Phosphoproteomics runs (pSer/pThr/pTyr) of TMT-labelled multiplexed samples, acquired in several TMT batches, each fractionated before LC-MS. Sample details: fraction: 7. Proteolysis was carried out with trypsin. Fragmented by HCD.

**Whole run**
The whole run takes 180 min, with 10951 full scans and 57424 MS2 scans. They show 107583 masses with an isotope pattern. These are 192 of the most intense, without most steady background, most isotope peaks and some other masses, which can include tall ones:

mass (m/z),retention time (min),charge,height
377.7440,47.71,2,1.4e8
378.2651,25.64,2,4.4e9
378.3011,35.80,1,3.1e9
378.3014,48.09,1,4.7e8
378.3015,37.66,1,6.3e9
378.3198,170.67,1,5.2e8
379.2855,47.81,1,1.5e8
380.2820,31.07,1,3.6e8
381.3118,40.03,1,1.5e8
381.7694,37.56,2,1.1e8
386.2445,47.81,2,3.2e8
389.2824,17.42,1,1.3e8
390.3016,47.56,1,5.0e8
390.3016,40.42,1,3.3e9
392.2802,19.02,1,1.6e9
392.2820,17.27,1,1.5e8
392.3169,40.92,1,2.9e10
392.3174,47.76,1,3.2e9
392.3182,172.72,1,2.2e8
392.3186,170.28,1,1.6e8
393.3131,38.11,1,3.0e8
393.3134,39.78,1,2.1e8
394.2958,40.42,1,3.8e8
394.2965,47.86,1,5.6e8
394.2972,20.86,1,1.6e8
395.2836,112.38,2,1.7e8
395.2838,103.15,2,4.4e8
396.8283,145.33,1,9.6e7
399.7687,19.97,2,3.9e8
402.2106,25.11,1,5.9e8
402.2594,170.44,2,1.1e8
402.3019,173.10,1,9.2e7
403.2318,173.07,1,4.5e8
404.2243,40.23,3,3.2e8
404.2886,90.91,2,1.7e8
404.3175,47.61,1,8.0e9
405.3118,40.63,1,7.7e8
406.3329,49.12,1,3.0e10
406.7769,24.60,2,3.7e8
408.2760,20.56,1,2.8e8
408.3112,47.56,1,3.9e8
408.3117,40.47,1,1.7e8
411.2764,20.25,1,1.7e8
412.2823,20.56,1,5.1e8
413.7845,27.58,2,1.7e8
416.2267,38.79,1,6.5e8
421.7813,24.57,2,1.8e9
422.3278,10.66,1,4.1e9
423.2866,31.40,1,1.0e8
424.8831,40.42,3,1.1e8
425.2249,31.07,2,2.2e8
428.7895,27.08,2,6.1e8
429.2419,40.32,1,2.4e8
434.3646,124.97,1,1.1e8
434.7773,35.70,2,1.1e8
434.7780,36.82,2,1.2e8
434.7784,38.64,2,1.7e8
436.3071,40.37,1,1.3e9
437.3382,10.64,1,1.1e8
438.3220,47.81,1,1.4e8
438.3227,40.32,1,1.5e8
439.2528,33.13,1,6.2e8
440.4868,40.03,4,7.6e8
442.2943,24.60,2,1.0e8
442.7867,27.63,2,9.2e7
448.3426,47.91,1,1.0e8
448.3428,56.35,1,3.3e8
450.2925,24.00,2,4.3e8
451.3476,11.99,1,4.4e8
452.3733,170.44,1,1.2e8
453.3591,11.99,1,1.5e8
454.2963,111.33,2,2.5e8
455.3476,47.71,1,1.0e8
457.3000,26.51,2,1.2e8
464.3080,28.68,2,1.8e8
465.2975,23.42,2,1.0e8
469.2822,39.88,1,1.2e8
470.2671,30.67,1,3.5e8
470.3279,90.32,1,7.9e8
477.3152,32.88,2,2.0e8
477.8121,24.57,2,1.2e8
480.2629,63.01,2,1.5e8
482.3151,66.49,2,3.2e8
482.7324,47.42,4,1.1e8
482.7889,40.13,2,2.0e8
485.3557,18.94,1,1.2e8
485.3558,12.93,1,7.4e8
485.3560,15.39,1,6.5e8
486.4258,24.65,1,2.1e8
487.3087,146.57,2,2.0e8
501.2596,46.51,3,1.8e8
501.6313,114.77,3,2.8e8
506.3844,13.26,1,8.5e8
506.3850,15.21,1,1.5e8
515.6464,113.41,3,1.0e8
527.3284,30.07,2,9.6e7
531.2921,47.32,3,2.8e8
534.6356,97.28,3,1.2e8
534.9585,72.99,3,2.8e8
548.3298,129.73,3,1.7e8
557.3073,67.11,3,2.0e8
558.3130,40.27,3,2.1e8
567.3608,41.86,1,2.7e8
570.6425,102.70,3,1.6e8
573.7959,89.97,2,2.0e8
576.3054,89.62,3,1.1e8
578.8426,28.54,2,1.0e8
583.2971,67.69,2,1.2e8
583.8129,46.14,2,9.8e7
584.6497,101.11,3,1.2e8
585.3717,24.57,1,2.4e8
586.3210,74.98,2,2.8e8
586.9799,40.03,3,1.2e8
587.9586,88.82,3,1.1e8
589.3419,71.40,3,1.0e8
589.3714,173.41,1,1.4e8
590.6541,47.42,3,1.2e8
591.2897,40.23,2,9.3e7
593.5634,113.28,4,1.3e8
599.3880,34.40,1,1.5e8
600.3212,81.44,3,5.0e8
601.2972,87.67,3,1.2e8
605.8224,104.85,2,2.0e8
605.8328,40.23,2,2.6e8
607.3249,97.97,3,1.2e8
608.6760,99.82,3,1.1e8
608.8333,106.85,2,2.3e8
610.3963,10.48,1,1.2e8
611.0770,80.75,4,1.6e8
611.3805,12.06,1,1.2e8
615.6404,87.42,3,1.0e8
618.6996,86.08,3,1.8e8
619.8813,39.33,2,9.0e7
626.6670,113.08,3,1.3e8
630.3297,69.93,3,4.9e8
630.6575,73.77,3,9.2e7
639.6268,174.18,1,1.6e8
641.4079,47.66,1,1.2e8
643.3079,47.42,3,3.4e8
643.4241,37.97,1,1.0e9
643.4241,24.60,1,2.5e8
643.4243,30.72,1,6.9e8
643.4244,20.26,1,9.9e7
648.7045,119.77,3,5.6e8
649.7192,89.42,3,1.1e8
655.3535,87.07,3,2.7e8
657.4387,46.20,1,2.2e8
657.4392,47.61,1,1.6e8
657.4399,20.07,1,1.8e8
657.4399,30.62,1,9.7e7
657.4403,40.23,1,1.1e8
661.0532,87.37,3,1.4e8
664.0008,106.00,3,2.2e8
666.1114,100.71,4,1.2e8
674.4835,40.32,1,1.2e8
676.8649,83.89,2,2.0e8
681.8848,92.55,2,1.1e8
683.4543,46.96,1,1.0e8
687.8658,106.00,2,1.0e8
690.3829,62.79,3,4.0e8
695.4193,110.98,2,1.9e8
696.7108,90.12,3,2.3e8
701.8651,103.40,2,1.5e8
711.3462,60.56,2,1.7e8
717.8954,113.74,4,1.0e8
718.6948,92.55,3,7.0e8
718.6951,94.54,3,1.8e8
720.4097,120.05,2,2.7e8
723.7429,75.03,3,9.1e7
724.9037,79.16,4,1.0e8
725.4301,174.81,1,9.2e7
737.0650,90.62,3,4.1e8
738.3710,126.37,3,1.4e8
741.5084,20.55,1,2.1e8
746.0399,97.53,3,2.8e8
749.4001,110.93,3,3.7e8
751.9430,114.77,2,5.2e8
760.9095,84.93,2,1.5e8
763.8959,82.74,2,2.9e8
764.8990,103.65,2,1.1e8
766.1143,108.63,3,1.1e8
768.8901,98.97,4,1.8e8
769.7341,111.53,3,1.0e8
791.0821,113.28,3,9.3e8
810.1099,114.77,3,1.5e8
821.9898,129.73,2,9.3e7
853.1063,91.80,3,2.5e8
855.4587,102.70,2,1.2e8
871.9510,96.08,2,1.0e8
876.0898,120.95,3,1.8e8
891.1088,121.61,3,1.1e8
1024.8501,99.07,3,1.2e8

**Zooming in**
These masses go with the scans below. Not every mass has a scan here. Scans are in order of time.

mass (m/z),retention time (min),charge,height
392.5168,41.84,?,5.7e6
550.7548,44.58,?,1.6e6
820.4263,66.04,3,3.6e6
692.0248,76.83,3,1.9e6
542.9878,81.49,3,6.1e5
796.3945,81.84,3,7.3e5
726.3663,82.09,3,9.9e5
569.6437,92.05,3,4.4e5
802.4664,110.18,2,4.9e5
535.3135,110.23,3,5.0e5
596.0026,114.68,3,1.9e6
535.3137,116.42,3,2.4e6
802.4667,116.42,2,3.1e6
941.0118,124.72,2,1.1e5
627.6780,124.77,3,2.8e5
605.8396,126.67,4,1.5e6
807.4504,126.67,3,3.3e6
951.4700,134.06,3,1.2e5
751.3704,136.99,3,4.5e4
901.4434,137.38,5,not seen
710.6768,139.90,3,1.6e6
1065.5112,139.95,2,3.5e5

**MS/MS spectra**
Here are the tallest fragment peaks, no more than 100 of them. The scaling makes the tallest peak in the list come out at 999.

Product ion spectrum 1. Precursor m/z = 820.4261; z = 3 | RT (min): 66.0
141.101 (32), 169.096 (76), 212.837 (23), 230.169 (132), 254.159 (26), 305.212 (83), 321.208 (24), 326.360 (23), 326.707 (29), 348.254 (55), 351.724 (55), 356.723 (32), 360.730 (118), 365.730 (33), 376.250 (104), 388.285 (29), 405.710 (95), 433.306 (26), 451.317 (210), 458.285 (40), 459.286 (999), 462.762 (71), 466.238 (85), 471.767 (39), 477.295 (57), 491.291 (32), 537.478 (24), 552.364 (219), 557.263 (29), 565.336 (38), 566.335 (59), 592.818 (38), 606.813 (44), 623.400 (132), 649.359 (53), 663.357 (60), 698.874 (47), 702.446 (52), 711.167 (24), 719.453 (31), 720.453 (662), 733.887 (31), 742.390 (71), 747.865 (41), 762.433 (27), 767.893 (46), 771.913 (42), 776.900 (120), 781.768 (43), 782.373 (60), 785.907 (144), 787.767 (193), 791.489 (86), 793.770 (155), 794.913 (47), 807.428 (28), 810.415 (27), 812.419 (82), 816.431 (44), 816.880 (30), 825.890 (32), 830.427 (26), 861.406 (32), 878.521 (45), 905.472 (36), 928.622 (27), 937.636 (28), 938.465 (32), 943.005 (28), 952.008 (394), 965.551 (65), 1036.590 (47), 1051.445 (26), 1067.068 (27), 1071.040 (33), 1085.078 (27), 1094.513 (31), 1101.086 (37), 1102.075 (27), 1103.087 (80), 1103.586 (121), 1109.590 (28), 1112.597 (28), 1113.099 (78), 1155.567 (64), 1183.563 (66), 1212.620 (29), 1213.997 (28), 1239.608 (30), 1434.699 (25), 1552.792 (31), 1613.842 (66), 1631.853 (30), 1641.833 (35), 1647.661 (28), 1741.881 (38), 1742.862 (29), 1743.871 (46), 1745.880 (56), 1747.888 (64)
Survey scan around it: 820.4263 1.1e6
Ranked matches:
#1 [TMTpro]-AT[Phospho]PRPDSNSLASSAPATK[TMTpro] (confidence 99%)
Fragment matches: 141.101 (internal-AP-CO); 169.096 (internal-AP); 254.159 (internal-PR); 305.212 (tag ion); 348.254 (a1); 351.724 (y4-H2O²⁺); 356.723 (b4-H3PO4²⁺); 360.730 (y4²⁺); 376.250 (b1); 405.710 (b4²⁺); 433.306 (y1-H2O); 451.317 (y1); 459.286 (b2-H3PO4); 462.762 (b6-H3PO4²⁺); 466.238 (internal-PRPD); 552.364 (y2); 557.263 (b2); 566.335 (y9-H2O²⁺); 606.813 (b9-H3PO4²⁺); 623.400 (y3); 663.357 (b10-H3PO4²⁺); 698.874 (b11-H3PO4²⁺); 702.446 (y4-H2O); 720.453 (y4); 742.390 (b12-H3PO4²⁺); 747.865 (b11²⁺); 767.893 (y13-H2O²⁺); 776.900 (y13²⁺); 782.373 (b12-H2O²⁺); 785.907 (b13-H3PO4²⁺); 787.767 (precursor-H3PO4³⁺); 791.489 (y5); 810.415 (b4); 816.431 (y14-H2O²⁺); 825.890 (b13-H2O²⁺); 861.406 (b14-H2O²⁺); 878.521 (y6); 905.472 (b16-H3PO4²⁺); 943.005 (y16-H2O²⁺); 952.008 (y16²⁺); 965.551 (y7); 1036.590 (y8); 1212.620 (b9-H3PO4); 1552.792 (y13); 1631.853 (y14-H2O); 1641.833 (b14-H3PO4)

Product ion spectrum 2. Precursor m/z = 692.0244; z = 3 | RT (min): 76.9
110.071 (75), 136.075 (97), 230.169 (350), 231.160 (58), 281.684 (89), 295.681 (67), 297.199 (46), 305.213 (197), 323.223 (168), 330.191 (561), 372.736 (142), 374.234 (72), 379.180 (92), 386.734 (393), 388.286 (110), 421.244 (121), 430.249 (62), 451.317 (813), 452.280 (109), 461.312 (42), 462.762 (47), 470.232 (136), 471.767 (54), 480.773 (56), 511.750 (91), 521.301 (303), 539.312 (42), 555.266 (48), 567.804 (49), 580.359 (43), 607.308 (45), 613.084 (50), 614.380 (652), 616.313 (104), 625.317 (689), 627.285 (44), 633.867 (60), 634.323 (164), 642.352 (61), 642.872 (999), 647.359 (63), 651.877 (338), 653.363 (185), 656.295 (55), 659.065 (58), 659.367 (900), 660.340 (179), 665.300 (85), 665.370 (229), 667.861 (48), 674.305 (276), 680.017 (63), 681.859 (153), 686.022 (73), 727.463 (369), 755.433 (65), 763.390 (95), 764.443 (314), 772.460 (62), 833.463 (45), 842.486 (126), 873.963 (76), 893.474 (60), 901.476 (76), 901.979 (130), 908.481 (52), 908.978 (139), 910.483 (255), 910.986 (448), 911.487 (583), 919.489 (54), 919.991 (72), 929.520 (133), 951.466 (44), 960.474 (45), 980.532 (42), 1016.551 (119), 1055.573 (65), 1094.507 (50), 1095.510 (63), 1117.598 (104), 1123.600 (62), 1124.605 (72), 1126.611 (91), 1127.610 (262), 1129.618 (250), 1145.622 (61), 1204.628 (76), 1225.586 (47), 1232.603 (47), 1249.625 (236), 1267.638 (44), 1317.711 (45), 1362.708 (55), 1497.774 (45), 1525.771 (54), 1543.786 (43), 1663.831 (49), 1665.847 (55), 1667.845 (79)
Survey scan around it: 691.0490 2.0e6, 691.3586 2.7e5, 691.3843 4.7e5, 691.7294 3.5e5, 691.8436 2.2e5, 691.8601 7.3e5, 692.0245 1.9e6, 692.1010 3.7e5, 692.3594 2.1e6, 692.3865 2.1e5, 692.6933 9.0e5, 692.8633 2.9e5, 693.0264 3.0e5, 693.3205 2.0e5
Ranked matches:
#1 [TMTpro]-RES[Phospho]LSTSSDLYK[TMTpro] (confidence 99%)
Fragment matches: 136.075 (Imm-Y); 231.160 (b1²⁺); 295.681 (b2²⁺); 305.213 (tag ion); 330.191 (b3-H3PO4²⁺); 379.180 (b3²⁺); 386.734 (b4-H3PO4²⁺); 430.249 (b5-H3PO4²⁺); 451.317 (y1); 461.312 (b1); 470.232 (b5-H2O²⁺); 480.773 (b6-H3PO4²⁺); 567.804 (b8-H3PO4²⁺); 614.380 (y2); 625.317 (b9-H3PO4²⁺); 659.367 (y9²⁺); 665.300 (b9-H2O²⁺); 674.305 (b9²⁺); 681.859 (b10-H3PO4²⁺); 686.022 (precursor-H2O³⁺); 727.463 (y3); 763.390 (b11-H3PO4²⁺); 772.460 (b4-H3PO4); 842.486 (y4); 929.520 (y5); 1016.551 (y6); 1117.598 (y7); 1204.628 (y8); 1249.625 (b9-H3PO4); 1317.711 (y9); 1362.708 (b10-H3PO4); 1525.771 (b11-H3PO4)

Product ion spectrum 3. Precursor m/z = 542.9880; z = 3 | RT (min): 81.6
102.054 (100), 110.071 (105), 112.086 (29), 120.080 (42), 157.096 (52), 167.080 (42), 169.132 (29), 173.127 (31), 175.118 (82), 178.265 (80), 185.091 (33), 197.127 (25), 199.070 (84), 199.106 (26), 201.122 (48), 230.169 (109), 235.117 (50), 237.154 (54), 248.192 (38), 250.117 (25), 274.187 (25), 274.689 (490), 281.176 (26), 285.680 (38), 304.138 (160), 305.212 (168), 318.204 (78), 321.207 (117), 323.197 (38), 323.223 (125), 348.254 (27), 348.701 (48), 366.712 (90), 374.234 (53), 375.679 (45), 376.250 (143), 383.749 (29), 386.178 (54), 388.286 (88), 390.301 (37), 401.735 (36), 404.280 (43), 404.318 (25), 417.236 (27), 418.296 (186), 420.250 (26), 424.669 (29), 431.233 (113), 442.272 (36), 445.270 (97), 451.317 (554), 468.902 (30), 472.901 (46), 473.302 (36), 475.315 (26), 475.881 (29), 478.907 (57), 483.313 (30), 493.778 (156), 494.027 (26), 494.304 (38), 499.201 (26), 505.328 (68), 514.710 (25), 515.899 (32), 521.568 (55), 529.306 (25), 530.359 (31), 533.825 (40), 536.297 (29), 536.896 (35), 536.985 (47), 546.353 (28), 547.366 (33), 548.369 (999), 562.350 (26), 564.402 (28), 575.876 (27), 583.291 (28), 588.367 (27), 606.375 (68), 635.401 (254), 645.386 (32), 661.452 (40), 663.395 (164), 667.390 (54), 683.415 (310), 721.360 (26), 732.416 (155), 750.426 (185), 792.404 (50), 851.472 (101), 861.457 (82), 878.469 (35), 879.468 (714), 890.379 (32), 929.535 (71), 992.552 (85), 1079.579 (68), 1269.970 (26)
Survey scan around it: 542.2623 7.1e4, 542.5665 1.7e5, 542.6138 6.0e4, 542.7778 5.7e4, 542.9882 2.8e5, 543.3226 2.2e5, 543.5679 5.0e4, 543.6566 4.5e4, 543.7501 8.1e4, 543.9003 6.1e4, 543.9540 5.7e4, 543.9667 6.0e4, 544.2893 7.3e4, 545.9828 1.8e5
Ranked matches:
#1 [TMTpro]-LSTGSELSPK[TMTpro] (confidence 99%)
Fragment matches: 102.054 (Imm-E); 157.096 (internal-SP-CO); 167.080 (internal-SP-H2O); 173.127 (internal-LS-CO); 185.091 (internal-SP); 201.122 (internal-LS); 274.689 (y2²⁺); 305.212 (tag ion); 318.204 (y3²⁺); 390.301 (a1); 418.296 (b1); 451.317 (y1); 505.328 (b2); 530.359 (y2-H2O); 536.985 (precursor-H2O³⁺); 548.369 (y2); 588.367 (b3-H2O); 606.375 (b3); 635.401 (y3); 645.386 (b4-H2O); 663.395 (b4); 732.416 (b5-H2O); 750.426 (b5); 851.472 (a6); 861.457 (b6-H2O); 879.468 (b6); 992.552 (b7); 1079.579 (b8)

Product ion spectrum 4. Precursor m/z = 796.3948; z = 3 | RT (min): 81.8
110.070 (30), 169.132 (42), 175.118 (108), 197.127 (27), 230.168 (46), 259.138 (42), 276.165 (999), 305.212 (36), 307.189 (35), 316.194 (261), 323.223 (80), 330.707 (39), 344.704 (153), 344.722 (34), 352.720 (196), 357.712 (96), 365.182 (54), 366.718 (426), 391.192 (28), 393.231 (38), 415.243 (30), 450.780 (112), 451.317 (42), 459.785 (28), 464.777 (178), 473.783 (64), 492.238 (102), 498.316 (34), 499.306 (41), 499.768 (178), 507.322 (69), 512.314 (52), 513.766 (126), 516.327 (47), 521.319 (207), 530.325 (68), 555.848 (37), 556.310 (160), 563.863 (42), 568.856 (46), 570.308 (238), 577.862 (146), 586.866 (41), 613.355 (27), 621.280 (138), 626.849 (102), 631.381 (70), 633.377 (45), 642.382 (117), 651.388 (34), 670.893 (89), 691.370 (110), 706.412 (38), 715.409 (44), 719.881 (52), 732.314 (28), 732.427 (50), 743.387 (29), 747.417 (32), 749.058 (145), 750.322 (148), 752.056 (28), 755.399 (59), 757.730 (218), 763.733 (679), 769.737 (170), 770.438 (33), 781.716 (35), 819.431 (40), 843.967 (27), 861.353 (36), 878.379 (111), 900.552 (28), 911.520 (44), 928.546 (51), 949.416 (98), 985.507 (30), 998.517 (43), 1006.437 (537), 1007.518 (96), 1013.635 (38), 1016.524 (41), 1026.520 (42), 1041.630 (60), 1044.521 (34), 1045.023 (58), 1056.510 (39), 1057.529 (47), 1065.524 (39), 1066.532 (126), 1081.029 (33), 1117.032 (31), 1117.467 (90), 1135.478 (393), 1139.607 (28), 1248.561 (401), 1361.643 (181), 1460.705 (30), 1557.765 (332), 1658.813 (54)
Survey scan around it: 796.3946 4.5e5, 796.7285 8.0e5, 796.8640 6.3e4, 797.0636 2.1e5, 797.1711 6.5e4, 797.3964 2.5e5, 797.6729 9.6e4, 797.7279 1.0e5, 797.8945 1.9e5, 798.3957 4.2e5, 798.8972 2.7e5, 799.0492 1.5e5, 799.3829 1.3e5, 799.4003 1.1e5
Ranked matches:
#1 [TMTpro]-RTS[Phospho]TPVILEGAQEETDTR (confidence 85%)
#2 [TMTpro]-RT[Phospho]STPVILEGAQEETDTR (confidence 10%)
Localization is not certain.
Fragment matches (top candidate): 169.132 (internal-PV-CO); 175.118 (y1); 197.127 (internal-PV); 259.138 (y2-NH3); 276.165 (y2); 305.212 (tag ion); 316.194 (b3-H3PO4²⁺); 365.182 (b3²⁺); 366.718 (b4-H3PO4²⁺); 391.192 (y3); 415.243 (b5-H3PO4²⁺); 464.777 (b6-H3PO4²⁺); 492.238 (y4); 513.766 (b6²⁺); 521.319 (b7-H3PO4²⁺); 570.308 (b7²⁺); 577.862 (b8-H3PO4²⁺); 621.280 (y5); 626.849 (b8²⁺); 631.381 (b3-H3PO4); 642.382 (b9-H3PO4²⁺); 670.893 (b10-H3PO4²⁺); 691.370 (b9²⁺); 706.412 (b11-H3PO4²⁺); 719.881 (b10²⁺); 732.314 (y6-H2O); 732.427 (b4-H3PO4); 750.322 (y6); 755.399 (b11²⁺); 763.733 (precursor-H3PO4³⁺); 770.438 (b12-H3PO4²⁺); 819.431 (b12²⁺); 861.353 (y7-NH3); 878.379 (y7); 928.546 (b6-H3PO4); 949.416 (y8); 1006.437 (y9); 1007.518 (b16-H3PO4²⁺); 1026.520 (b6); 1041.630 (b7-H3PO4); 1056.510 (b16²⁺); 1117.467 (y10-H2O); 1135.478 (y10); 1139.607 (b7); 1248.561 (y11); 1361.643 (y12); 1460.705 (y13); 1557.765 (y14); 1658.813 (y15)

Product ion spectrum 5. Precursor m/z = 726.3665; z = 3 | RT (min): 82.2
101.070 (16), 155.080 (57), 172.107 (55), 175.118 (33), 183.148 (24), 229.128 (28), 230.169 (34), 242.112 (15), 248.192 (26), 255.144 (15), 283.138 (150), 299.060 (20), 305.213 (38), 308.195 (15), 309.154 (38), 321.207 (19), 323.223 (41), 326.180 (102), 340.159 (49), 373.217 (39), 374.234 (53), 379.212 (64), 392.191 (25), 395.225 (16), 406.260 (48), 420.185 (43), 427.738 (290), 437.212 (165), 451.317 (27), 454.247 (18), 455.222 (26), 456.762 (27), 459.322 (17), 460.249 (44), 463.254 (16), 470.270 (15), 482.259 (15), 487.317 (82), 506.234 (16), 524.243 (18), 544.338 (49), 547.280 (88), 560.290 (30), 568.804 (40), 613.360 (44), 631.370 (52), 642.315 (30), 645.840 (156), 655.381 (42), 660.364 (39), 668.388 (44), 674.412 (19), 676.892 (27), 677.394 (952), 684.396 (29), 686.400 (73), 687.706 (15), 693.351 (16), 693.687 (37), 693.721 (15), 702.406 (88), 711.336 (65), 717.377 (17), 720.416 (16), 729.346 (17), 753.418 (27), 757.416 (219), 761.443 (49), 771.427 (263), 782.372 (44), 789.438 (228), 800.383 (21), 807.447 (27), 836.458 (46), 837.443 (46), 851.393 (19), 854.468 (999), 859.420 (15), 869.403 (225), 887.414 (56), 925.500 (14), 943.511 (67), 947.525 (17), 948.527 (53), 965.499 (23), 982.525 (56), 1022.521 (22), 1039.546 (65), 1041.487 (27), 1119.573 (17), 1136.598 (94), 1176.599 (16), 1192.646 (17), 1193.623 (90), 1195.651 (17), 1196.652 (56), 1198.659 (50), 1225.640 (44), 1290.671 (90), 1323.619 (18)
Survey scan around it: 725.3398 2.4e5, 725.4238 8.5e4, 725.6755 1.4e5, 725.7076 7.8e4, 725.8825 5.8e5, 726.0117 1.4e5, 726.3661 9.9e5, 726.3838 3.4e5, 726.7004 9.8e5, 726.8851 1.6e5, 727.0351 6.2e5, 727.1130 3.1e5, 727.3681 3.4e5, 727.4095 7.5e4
Ranked matches:
#1 [TMTpro]-S[Phospho]IGSASPGPGQPPLSSPTR (confidence 70%)
#2 [TMTpro]-S[Phospho]LGSASPGPGQPPLSSPTR (confidence 30%)
The I/L forms fit the peaks equally well.
Fragment matches (top candidate): 101.070 (Imm-Q); 155.080 (internal-PG); 175.118 (y1); 242.112 (internal-SPG); 283.138 (internal-PGQ); 305.213 (tag ion); 308.195 (internal-PPL); 309.154 (internal-PGPG); 340.159 (internal-GPGQ); 373.217 (y3); 379.212 (y7²⁺); 395.225 (internal-PPLS); 427.738 (y8²⁺); 437.212 (internal-PGPGQ); 460.249 (y4); 482.259 (internal-PPLSS); 487.317 (b2-H3PO4); 544.338 (b3-H3PO4); 547.280 (y5); 560.290 (y11-NH3²⁺); 568.804 (y11²⁺); 631.370 (b4-H3PO4); 642.315 (b3); 645.840 (y13²⁺); 660.364 (y6); 702.406 (b5-H3PO4); 711.336 (b4-H2O); 729.346 (b4); 757.416 (y7); 782.372 (b5-H2O); 789.438 (b6-H3PO4); 800.383 (b5); 836.458 (y8-H2O); 837.443 (y8-NH3); 854.468 (y8); 859.420 (a6); 869.403 (b6-H2O); 887.414 (b6); 943.511 (b8-H3PO4); 965.499 (y9-NH3); 982.525 (y9); 1022.521 (y10-NH3); 1039.546 (y10); 1041.487 (b8); 1119.573 (y11-NH3); 1136.598 (y11); 1176.599 (y12-NH3); 1193.623 (y12); 1225.640 (b11-H3PO4); 1290.671 (y13); 1323.619 (b11)

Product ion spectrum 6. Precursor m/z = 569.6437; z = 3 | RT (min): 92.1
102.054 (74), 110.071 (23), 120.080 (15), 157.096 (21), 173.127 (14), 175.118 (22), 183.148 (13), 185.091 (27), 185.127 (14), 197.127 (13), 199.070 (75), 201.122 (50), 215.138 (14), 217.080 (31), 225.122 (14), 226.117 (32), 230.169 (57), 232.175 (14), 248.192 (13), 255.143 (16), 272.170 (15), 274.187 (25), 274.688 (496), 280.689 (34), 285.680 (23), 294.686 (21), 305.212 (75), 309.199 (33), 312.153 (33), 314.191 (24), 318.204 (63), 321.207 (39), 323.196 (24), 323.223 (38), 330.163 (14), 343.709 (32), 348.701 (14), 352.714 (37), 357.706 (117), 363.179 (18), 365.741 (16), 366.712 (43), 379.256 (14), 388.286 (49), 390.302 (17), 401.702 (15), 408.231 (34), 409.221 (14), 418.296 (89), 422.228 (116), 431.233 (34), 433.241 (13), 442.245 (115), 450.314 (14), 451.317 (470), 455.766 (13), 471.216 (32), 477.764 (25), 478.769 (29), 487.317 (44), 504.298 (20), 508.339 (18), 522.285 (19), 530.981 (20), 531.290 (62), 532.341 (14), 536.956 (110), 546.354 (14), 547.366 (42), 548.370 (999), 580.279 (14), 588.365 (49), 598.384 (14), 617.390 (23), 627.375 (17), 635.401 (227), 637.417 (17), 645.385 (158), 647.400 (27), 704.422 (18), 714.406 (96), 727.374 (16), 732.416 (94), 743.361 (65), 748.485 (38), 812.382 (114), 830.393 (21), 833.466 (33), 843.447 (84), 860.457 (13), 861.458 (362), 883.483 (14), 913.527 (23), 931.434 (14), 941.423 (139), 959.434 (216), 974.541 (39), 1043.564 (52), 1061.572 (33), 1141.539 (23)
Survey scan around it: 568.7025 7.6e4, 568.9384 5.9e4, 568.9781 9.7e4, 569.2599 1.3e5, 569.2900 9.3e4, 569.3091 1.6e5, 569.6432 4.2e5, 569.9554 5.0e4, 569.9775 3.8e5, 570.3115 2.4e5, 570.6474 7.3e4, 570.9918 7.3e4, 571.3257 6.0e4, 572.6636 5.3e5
Compared with scan 3, this peptide measures about 79.97 Da heavier. Shared peaks include that scan's b1, y1, y2, y2²⁺, y3 and y3²⁺. Moved by the same mass: that scan's b4 to 743.361, b5 to 830.393, b6 to 959.434.
Ranked matches:
#1 [TMTpro]-LS[Phospho]TGSELSPK[TMTpro] (confidence 90%)
#2 [TMTpro]-LST[Phospho]GSELSPK[TMTpro] (confidence 10%)
Localization is not certain.
Fragment matches (top candidate): 102.054 (Imm-E); 157.096 (internal-SP-CO); 173.127 (internal-LS-CO); 185.091 (internal-SP); 199.070 (internal-SE-H2O); 201.122 (internal-LS); 217.080 (internal-SE); 274.688 (y2²⁺); 305.212 (tag ion); 309.199 (y3-H2O²⁺); 312.153 (internal-SEL-H2O); 318.204 (y3²⁺); 330.163 (internal-SEL); 365.741 (y4-H2O²⁺); 390.302 (a1); 418.296 (b1); 451.317 (y1); 487.317 (b2-H3PO4); 548.370 (y2); 588.365 (b3-H3PO4); 617.390 (y3-H2O); 635.401 (y3); 645.385 (b4-H3PO4); 732.416 (b5-H3PO4); 743.361 (b4); 748.485 (y4); 812.382 (b5-H2O); 830.393 (b5); 861.458 (b6-H3PO4); 931.434 (a6); 941.423 (b6-H2O); 959.434 (b6); 974.541 (b7-H3PO4); 1061.572 (b8-H3PO4); 1141.539 (b8-H2O)

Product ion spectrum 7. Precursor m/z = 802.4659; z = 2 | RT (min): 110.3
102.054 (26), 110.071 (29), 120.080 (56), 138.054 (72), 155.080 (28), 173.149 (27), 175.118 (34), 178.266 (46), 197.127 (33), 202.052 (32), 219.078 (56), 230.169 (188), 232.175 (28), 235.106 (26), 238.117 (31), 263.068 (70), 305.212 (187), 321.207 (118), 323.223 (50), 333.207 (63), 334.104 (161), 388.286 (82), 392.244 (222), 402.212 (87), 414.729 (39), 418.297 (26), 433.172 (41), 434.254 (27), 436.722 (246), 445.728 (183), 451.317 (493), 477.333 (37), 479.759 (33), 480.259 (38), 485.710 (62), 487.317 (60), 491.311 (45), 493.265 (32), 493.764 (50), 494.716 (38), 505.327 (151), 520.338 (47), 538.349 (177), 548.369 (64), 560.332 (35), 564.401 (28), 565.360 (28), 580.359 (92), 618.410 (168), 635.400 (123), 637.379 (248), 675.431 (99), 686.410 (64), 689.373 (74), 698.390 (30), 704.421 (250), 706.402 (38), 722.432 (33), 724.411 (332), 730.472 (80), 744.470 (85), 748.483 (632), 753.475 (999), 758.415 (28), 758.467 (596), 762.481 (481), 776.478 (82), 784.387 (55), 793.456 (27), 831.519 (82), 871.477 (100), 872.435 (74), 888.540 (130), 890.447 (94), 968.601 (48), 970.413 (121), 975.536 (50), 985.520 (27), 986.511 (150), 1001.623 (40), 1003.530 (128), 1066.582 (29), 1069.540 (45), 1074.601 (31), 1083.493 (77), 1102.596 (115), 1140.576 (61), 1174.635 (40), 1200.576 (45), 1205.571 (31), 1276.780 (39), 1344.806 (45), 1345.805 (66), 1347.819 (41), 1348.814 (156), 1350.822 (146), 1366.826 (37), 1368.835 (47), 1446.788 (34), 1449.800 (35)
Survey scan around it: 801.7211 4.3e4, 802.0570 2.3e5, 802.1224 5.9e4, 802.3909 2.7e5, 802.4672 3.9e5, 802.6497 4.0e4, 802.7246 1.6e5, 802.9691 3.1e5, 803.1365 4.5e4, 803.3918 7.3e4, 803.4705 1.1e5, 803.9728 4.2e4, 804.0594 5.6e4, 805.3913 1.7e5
Ranked matches:
#1 [TMTpro]-SILGT[Phospho]PLSK[TMTpro] (confidence 98%)
Fragment matches: 305.212 (tag ion); 392.244 (b1); 451.317 (y1); 477.333 (a2); 487.317 (b2-H2O); 493.764 (y6²⁺); 505.327 (b2); 520.338 (y2-H2O); 538.349 (y2); 618.410 (b3); 675.431 (b4); 730.472 (y4-H2O); 748.483 (y4); 753.475 (precursor-H3PO4²⁺); 758.467 (b5-H3PO4); 793.456 (precursor-H2O²⁺); 831.519 (y5-H3PO4); 888.540 (y6-H3PO4); 968.601 (b7-H3PO4); 986.511 (y6); 1001.623 (y7-H3PO4); 1066.582 (b7)

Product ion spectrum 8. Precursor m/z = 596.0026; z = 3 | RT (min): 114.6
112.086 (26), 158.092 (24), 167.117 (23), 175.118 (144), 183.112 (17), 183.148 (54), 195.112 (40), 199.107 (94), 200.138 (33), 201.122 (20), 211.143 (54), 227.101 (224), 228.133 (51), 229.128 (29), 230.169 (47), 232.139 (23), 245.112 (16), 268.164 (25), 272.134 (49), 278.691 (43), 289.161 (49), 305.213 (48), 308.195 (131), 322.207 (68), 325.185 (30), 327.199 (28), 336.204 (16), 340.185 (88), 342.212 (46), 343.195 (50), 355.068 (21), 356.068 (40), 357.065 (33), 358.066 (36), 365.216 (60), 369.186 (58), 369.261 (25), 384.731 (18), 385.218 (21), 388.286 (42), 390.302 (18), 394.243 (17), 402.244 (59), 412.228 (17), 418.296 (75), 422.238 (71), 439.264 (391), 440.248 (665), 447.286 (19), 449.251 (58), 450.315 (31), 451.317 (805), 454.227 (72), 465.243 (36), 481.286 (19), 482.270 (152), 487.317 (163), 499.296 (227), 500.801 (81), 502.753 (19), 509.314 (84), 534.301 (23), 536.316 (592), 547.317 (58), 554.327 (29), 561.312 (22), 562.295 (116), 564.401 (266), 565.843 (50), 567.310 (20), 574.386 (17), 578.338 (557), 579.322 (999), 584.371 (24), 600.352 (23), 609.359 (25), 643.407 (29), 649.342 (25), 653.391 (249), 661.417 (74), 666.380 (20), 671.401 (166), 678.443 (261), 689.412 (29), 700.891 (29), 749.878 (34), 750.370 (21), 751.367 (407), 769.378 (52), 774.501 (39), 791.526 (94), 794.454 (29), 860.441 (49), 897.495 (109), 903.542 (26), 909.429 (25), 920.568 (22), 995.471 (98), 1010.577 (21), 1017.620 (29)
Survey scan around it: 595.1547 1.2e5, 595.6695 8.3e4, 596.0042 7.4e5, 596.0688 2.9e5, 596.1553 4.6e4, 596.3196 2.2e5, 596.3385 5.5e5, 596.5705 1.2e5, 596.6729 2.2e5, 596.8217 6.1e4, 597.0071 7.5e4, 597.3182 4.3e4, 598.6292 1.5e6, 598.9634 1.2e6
Ranked matches:
#1 [TMTpro]-IS[Phospho]PSPELNLK[TMTpro] (confidence 98%)
Fragment matches: 305.213 (tag ion); 340.185 (internal-PEL); 390.302 (a1); 418.296 (b1); 451.317 (y1); 454.227 (internal-PELN); 487.317 (b2-H3PO4); 500.801 (y6-NH3²⁺); 509.314 (y6²⁺); 564.401 (y2); 567.310 (internal-PELNL); 584.371 (b3-H3PO4); 661.417 (y3-NH3); 671.401 (b4-H3PO4); 678.443 (y3); 751.367 (b4-H2O); 769.378 (b4); 774.501 (y4-NH3); 791.526 (y4); 897.495 (b6-H3PO4); 903.542 (y5-NH3); 920.568 (y5); 995.471 (b6); 1010.577 (b7-H3PO4); 1017.620 (y6)

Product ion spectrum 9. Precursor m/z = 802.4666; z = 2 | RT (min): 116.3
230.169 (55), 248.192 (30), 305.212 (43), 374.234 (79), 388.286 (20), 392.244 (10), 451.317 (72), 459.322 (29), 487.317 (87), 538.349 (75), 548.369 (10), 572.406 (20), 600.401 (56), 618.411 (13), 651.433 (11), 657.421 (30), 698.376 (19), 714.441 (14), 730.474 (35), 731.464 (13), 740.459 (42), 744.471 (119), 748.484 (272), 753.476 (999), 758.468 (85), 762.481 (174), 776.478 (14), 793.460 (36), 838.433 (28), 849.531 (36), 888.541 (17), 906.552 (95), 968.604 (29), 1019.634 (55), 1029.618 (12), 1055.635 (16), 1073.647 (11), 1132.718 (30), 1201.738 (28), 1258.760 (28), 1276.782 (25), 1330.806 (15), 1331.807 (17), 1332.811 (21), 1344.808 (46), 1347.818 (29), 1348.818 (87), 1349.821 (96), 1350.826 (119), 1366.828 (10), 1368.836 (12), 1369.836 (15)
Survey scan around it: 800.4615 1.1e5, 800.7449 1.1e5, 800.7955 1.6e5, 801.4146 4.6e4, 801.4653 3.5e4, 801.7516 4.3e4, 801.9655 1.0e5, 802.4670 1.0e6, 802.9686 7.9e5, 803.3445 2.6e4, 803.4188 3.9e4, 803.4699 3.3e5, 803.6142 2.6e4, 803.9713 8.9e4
The same precursor as scan 7, but 6 min later. A modification may sit on another residue here, which would move the fragments between the two sites. The peaks in common include that scan's y1, y2 and y4.
Ranked matches:
#1 [TMTpro]-S[Phospho]ILGTPLSK[TMTpro] (confidence 99%)
Fragment matches: 305.212 (tag ion); 451.317 (y1); 487.317 (b2-H3PO4); 538.349 (y2); 600.401 (b3-H3PO4); 651.433 (y3); 657.421 (b4-H3PO4); 698.376 (b3); 730.474 (y4-H2O); 731.464 (y4-NH3); 748.484 (y4); 753.476 (precursor-H3PO4²⁺); 758.468 (b5-H3PO4); 793.460 (precursor-H2O²⁺); 838.433 (b5-H2O); 849.531 (y5); 888.541 (y6-H2O); 906.552 (y6); 968.604 (b7-H3PO4); 1019.634 (y7); 1055.635 (b8-H3PO4); 1132.718 (y8)

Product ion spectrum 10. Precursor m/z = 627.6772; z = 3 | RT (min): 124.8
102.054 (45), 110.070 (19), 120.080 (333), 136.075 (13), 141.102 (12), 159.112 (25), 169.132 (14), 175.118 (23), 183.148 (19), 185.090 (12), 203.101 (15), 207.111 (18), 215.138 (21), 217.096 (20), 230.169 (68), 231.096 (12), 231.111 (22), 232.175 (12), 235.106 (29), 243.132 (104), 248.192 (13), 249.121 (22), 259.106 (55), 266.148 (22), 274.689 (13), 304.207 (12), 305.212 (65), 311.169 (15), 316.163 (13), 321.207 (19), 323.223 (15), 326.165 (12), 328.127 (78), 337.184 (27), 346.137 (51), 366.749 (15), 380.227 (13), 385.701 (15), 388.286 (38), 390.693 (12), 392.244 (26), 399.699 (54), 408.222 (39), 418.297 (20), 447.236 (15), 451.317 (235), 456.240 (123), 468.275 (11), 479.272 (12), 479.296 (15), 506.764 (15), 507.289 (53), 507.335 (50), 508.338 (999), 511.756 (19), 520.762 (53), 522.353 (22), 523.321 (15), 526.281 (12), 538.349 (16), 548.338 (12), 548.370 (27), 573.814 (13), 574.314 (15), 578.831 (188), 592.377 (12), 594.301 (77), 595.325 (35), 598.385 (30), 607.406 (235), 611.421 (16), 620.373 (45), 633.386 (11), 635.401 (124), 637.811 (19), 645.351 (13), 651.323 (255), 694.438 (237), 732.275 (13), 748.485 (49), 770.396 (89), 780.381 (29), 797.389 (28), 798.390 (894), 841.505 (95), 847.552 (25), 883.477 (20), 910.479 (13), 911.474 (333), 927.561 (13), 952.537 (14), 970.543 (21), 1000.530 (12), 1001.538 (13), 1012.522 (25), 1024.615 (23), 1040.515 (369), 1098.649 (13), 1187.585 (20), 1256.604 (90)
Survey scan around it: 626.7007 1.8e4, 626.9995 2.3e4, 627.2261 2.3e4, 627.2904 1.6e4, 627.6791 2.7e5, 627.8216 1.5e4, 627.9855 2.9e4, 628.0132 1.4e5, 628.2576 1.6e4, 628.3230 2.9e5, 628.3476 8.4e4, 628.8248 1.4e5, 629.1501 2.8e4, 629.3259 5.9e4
Ranked matches:
#1 [TMTpro]-SSDGFLEFSVGK[TMTpro] (confidence 99%)
Fragment matches: 102.054 (Imm-E); 120.080 (Imm-F); 207.111 (internal-FS-CO); 215.138 (internal-LE-CO); 217.096 (internal-FS-H2O); 235.106 (internal-FS); 243.132 (internal-LE); 304.207 (y3²⁺); 305.212 (tag ion); 392.244 (b1); 451.317 (y1); 479.272 (b2); 508.338 (y2); 594.301 (b3); 607.406 (y3); 651.323 (b4); 694.438 (y4); 770.396 (a5); 780.381 (b5-H2O); 798.390 (b5); 841.505 (y5); 883.477 (a6); 911.474 (b6); 952.537 (y6-H2O); 970.543 (y6); 1012.522 (a7); 1040.515 (b7); 1187.585 (b8); 1256.604 (b9-H2O)

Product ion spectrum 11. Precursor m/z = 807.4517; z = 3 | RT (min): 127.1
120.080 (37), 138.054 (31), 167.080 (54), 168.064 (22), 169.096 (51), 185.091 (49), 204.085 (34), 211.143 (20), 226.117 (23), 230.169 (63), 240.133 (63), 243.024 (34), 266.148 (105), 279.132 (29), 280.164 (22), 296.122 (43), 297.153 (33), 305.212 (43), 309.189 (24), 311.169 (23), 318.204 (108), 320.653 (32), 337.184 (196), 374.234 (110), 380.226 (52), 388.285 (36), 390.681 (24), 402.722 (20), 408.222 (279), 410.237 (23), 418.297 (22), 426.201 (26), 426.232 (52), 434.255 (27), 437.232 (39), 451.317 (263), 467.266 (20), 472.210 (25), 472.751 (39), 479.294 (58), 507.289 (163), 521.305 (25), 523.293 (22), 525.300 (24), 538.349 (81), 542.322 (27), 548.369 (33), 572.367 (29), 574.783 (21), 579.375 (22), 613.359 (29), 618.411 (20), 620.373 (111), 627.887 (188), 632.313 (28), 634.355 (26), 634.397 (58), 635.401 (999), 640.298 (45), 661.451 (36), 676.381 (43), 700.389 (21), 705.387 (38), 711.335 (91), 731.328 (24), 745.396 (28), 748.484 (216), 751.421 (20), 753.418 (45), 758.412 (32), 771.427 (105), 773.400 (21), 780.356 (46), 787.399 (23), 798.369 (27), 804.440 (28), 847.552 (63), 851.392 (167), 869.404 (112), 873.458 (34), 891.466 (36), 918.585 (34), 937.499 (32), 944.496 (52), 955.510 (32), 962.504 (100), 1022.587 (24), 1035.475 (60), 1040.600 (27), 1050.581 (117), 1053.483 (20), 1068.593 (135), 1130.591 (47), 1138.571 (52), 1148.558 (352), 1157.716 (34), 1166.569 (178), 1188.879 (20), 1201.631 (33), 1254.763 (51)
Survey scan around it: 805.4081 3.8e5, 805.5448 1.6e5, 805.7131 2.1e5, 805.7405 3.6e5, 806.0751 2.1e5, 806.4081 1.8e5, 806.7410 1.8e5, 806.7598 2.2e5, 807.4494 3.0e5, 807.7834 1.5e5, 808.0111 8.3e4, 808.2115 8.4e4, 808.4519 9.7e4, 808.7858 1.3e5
Ranked matches:
#1 [TMTpro]-S[Phospho]PAASAPSLPPAAAVLPSK[TMTpro] (confidence 99%)
Fragment matches: 167.080 (internal-PS-H2O); 169.096 (internal-PA); 185.091 (internal-PS); 211.143 (internal-LP); 240.133 (internal-PAA); 266.148 (internal-PPA); 305.212 (tag ion); 311.169 (internal-PAAA); 318.204 (y3²⁺); 337.184 (internal-PPAA); 408.222 (internal-PPAAA); 410.237 (internal-PAAAV); 451.317 (y1); 472.210 (b1); 507.289 (internal-PPAAAV); 538.349 (y2); 542.322 (b3-H3PO4); 613.359 (b4-H3PO4); 627.887 (y10²⁺); 635.401 (y3); 640.298 (b3); 700.389 (b5-H3PO4); 711.335 (b4); 748.484 (y4); 771.427 (b6-H3PO4); 780.356 (b5-H2O); 798.369 (b5); 847.552 (y5); 851.392 (b6-H2O); 869.404 (b6); 918.585 (y6); 955.510 (b8-H3PO4); 1035.475 (b8-H2O); 1053.483 (b8); 1068.593 (b9-H3PO4); 1138.571 (a9); 1148.558 (b9-H2O); 1157.716 (y9); 1166.569 (b9); 1254.763 (y10)

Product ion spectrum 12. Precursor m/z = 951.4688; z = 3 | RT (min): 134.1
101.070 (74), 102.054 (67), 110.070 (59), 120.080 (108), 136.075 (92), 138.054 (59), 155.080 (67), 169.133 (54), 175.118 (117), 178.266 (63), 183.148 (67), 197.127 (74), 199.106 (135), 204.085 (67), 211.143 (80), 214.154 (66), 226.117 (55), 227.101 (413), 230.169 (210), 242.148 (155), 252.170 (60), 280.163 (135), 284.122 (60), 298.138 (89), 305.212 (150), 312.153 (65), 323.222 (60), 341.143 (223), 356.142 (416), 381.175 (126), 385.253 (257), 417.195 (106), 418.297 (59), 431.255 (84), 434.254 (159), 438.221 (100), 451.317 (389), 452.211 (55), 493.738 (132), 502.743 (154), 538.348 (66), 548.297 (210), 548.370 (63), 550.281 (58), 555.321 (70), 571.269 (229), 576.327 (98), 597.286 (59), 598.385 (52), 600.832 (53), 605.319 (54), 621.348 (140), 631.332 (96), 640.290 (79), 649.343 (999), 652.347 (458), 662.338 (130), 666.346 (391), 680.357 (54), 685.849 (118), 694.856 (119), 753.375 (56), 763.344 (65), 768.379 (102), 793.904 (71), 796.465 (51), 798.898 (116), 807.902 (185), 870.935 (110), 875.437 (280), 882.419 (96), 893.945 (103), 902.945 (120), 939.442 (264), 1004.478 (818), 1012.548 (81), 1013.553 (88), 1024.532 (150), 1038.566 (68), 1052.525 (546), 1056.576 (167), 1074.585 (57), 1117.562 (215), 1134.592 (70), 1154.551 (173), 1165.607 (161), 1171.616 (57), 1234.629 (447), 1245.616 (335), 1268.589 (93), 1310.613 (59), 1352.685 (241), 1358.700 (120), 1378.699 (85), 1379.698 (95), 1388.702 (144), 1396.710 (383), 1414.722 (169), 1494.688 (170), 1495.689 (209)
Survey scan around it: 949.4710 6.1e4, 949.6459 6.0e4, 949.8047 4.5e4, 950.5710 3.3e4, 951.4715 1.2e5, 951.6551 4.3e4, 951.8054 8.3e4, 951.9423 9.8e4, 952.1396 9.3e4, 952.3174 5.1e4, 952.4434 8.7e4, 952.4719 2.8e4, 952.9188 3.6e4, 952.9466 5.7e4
Ranked matches:
#1 [TMTpro]-ENTPEELQLPENPYLQTS[Phospho]PLR (confidence 90%)
#2 [TMTpro]-ENTPEELQLPENPYLQT[Phospho]SPLR (confidence 10%)
Localization is not certain.
Fragment matches (top candidate): 101.070 (Imm-Q); 102.054 (Imm-E); 136.075 (Imm-Y); 175.118 (y1); 305.212 (tag ion); 341.143 (internal-PEN); 356.142 (internal-PEE); 385.253 (y3); 434.254 (b1); 548.297 (b2); 555.321 (y5-H3PO4); 597.286 (internal-PEELQ); 621.348 (a3); 631.332 (b3-H2O); 649.343 (b3); 763.344 (y6-H2O); 796.465 (y7-H3PO4); 875.437 (b5); 1004.478 (b6); 1056.576 (y9-H3PO4); 1117.562 (b7); 1154.551 (y9); 1245.616 (b8); 1268.589 (y10); 1358.700 (b9); 1396.710 (y12-H3PO4); 1494.688 (y12); 1495.689 (y12+i)

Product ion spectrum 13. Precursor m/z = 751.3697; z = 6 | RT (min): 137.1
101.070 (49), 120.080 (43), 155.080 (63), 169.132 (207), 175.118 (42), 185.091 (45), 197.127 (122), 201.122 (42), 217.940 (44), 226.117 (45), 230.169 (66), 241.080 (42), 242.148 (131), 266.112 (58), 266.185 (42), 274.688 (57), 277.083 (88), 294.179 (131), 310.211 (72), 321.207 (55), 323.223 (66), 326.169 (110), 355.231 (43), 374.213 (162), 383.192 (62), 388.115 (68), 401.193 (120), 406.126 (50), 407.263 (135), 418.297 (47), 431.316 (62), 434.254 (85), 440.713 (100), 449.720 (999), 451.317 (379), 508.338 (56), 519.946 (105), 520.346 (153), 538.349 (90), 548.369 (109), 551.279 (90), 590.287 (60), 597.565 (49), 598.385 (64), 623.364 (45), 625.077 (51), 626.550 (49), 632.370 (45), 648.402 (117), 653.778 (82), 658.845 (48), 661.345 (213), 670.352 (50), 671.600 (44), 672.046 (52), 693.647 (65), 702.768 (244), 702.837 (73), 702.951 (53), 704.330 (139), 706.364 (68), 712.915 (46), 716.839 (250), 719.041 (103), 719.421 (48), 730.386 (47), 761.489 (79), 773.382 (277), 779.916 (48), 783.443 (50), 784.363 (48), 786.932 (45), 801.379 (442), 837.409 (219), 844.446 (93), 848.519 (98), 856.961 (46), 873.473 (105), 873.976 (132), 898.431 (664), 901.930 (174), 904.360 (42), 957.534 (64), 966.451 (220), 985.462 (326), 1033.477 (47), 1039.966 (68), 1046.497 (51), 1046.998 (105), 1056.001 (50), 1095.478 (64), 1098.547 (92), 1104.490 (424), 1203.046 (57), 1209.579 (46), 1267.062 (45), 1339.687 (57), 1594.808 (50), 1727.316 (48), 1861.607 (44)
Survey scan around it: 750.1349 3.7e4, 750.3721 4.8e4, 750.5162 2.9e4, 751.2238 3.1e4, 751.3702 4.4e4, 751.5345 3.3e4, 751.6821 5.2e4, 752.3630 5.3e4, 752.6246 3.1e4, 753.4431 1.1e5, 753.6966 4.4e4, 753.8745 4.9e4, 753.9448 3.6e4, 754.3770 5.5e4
Ranked matches:
#1 [TMTpro]-EASS[Phospho]PPTHIQLQEEM[Oxidation]EPVEGPAPPVLIQLSPPNTDAGAR (confidence 65%)
#2 [TMTpro]-EAS[Phospho]SPPTHIQLQEEM[Oxidation]EPVEGPAPPVLIQLSPPNTDAGAR (confidence 35%)
Localization is not certain.
Fragment matches (top candidate): 101.070 (Imm-Q); 155.080 (internal-GP); 169.132 (internal-PV-CO); 175.118 (y1); 185.091 (internal-SP); 197.127 (internal-PV); 201.122 (internal-LS); 226.117 (internal-GPA); 242.148 (internal-IQ); 277.083 (internal-EM[Oxidation]); 294.179 (internal-PPV); 310.211 (internal-PVL); 326.169 (internal-EPV); 355.231 (internal-IQL); 374.213 (y4); 383.192 (internal-PVEG); 388.115 (internal-EEM[Oxidation]-H2O); 401.193 (y8²⁺); 406.126 (internal-EEM[Oxidation]); 407.263 (internal-PPVL); 434.254 (b1); 440.713 (y9-H2O²⁺); 449.720 (y9²⁺); 520.346 (internal-PPVLI); 551.279 (internal-PVEGPA); 590.287 (y6); 648.402 (internal-PPVLIQ); 661.345 (b4-H3PO4); 670.352 (y13²⁺); 704.330 (y7); 716.839 (b10²⁺); 773.382 (b11²⁺); 801.379 (y8); 837.409 (b12²⁺); 873.473 (y17²⁺); 873.976 (y17²⁺+i); 898.431 (y9); 901.930 (b13²⁺); 966.451 (b14²⁺); 985.462 (y10); 1039.966 (b15²⁺); 1095.478 (b16-H2O²⁺); 1098.547 (y11); 1104.490 (b16²⁺); 1209.579 (y12-NH3); 1267.062 (b19²⁺); 1339.687 (y13)

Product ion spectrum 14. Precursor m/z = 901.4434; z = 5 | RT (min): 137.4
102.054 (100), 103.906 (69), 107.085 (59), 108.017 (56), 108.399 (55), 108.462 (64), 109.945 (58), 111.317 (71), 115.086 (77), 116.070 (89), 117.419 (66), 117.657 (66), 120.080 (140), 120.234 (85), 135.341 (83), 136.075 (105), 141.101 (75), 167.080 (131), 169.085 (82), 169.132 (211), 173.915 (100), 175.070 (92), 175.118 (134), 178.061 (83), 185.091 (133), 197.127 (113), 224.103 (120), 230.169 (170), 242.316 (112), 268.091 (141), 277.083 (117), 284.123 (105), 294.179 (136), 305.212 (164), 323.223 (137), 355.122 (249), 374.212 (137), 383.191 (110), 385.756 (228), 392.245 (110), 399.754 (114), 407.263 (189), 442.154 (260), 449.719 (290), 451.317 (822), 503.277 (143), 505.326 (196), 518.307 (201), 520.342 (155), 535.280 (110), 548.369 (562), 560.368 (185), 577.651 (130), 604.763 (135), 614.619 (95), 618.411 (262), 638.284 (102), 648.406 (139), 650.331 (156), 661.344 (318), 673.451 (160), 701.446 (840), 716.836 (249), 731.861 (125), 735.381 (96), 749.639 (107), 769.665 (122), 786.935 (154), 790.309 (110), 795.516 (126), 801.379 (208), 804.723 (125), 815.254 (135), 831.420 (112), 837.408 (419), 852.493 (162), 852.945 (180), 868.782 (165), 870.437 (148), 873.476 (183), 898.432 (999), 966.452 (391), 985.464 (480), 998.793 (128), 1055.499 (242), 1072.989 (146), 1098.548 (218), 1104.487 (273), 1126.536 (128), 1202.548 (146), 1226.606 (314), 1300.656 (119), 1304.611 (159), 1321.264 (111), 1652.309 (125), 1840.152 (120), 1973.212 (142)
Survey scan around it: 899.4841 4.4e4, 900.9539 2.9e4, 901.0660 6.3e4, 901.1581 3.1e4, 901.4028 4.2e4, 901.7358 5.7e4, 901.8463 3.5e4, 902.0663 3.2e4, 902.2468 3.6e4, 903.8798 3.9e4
Ranked matches:
#1 [TMTpro]-EASS[Phospho]PPTHIQLQEEM[Oxidation]EPVEGPAPPVLIQLSPPNTDAGAR (confidence 60%)
#2 [TMTpro]-EAS[Phospho]SPPTHIQLQEEM[Oxidation]EPVEGPAPPVLIQLSPPNTDAGAR (confidence 30%)
Localization is not certain.
Fragment matches (top candidate): 102.054 (Imm-E); 175.118 (y1); 284.123 (internal-EGP); 294.179 (internal-PPV); 305.212 (tag ion); 374.212 (y4); 383.191 (internal-PVEG); 407.263 (internal-PPVL); 449.719 (y9²⁺); 520.342 (internal-PPVLI); 648.406 (internal-PPVLIQ); 661.344 (b4-H3PO4); 716.836 (b10²⁺); 801.379 (y8); 837.408 (b12²⁺); 852.945 (b13-H3PO4²⁺); 873.476 (y17²⁺); 898.432 (y9); 966.452 (b14²⁺); 985.464 (y10); 1055.499 (b16-H3PO4²⁺); 1098.548 (y11); 1104.487 (b16²⁺); 1202.548 (b18²⁺); 1226.606 (y12); 1304.611 (b9)

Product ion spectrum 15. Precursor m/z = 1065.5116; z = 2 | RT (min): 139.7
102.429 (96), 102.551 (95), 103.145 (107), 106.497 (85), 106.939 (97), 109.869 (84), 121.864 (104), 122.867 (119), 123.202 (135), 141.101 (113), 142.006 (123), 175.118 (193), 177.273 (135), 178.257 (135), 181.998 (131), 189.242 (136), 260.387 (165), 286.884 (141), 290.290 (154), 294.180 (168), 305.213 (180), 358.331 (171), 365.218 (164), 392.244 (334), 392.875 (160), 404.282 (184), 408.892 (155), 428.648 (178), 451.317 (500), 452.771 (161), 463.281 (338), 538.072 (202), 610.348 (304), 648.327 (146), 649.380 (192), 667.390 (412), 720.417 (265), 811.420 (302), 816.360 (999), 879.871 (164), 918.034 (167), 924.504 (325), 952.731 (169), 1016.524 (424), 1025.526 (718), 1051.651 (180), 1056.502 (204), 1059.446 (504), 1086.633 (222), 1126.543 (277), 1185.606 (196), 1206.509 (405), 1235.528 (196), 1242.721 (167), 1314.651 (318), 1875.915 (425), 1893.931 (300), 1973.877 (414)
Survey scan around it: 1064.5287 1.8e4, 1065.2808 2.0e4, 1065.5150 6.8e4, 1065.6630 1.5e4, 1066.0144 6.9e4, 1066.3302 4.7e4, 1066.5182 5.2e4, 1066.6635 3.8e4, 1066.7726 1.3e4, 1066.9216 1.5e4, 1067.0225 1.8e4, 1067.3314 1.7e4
Ranked matches:
#1 [TMTpro]-SAFSNLFGGEPLSY[Phospho]TR (confidence 98%)
Fragment matches: 175.118 (y1); 305.213 (tag ion); 392.244 (b1); 463.281 (b2); 610.348 (b3); 811.420 (b5); 816.360 (y6); 924.504 (b6); 1016.524 (precursor-H3PO4²⁺); 1056.502 (precursor-H2O²⁺); 1059.446 (y9); 1185.606 (b9); 1206.509 (y10); 1314.651 (b10)

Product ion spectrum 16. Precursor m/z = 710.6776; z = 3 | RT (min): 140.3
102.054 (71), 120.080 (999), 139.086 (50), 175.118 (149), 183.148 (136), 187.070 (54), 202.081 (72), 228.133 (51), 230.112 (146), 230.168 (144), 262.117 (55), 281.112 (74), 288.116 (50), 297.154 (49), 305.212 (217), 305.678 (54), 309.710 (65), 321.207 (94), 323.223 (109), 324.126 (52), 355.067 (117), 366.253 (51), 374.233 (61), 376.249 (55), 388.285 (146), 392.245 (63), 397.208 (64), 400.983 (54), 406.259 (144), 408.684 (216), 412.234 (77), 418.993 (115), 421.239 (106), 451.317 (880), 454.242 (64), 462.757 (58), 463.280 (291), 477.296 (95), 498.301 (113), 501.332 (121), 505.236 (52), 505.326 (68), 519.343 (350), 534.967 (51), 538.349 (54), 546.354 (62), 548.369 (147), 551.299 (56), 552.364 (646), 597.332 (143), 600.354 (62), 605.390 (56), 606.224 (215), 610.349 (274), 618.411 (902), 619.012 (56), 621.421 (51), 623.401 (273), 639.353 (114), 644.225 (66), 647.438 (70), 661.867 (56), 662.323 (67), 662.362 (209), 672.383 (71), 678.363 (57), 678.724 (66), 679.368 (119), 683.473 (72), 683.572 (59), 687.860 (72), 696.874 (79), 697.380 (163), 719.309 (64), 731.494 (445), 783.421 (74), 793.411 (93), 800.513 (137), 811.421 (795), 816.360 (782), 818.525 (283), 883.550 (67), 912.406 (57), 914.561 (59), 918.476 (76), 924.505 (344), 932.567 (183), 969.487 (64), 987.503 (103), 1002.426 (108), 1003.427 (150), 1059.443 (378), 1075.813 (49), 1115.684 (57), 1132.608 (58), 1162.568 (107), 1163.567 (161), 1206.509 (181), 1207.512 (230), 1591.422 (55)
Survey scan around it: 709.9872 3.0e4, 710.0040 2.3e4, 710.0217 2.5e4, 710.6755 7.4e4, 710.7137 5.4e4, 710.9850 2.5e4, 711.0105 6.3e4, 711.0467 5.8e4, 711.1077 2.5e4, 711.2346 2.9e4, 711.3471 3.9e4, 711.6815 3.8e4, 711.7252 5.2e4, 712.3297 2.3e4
The same neutral mass as scan 15, in a different charge state. Recurring here: scan 15's b2, b3, b5, b6, y1, y6, y9 and y10.
Ranked matches:
#1 [TMTpro]-SAFSNLFGGEPLSY[Phospho]TR (confidence 99%)
Fragment matches: 102.054 (Imm-E); 120.080 (Imm-F); 175.118 (y1); 262.117 (internal-FGG); 305.212 (tag ion); 392.245 (b1); 397.208 (internal-GEPL); 408.684 (y6²⁺); 463.280 (b2); 606.224 (y4); 610.349 (b3); 679.368 (b4-H2O); 697.380 (b4); 719.309 (y5); 793.411 (b5-H2O); 811.421 (b5); 816.360 (y6); 924.505 (b6); 1002.426 (y8); 1059.443 (y9); 1206.509 (y10); 1207.512 (y10+i)

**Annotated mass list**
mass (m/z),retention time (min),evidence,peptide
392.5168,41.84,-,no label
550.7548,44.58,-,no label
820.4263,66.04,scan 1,[TMTpro]-AT[Phospho]PRPDSNSLASSAPATK[TMTpro]
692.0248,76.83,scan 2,[TMTpro]-RES[Phospho]LSTSSDLYK[TMTpro]
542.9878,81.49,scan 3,[TMTpro]-LSTGSELSPK[TMTpro]
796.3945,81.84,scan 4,[TMTpro]-RTS[Phospho]TPVILEGAQEETDTR (site uncertain)
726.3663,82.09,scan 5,[TMTpro]-S[Phospho]IGSASPGPGQPPLSSPTR (I or L uncertain)
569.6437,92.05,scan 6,[TMTpro]-LS[Phospho]TGSELSPK[TMTpro] (site uncertain)
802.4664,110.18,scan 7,[TMTpro]-SILGT[Phospho]PLSK[TMTpro]
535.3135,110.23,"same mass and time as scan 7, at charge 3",[TMTpro]-SILGT[Phospho]PLSK[TMTpro]
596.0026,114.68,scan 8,[TMTpro]-IS[Phospho]PSPELNLK[TMTpro]
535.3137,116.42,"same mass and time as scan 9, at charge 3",[TMTpro]-S[Phospho]ILGTPLSK[TMTpro]
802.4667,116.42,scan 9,[TMTpro]-S[Phospho]ILGTPLSK[TMTpro]
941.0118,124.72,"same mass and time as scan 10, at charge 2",[TMTpro]-SSDGFLEFSVGK[TMTpro]
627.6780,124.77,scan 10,[TMTpro]-SSDGFLEFSVGK[TMTpro]
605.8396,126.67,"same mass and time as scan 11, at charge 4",[TMTpro]-S[Phospho]PAASAPSLPPAAAVLPSK[TMTpro]
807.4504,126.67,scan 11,[TMTpro]-S[Phospho]PAASAPSLPPAAAVLPSK[TMTpro]
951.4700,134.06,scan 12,[TMTpro]-ENTPEELQLPENPYLQTS[Phospho]PLR (site uncertain)
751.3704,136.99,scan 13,[TMTpro]-EASS[Phospho]PPTHIQLQEEM[Oxidation]EPVEGPAPPVLIQLSPPNTDAGAR (site uncertain)
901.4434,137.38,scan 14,[TMTpro]-EASS[Phospho]PPTHIQLQEEM[Oxidation]EPVEGPAPPVLIQLSPPNTDAGAR (site uncertain)
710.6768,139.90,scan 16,[TMTpro]-SAFSNLFGGEPLSY[Phospho]TR
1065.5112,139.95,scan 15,[TMTpro]-SAFSNLFGGEPLSY[Phospho]TR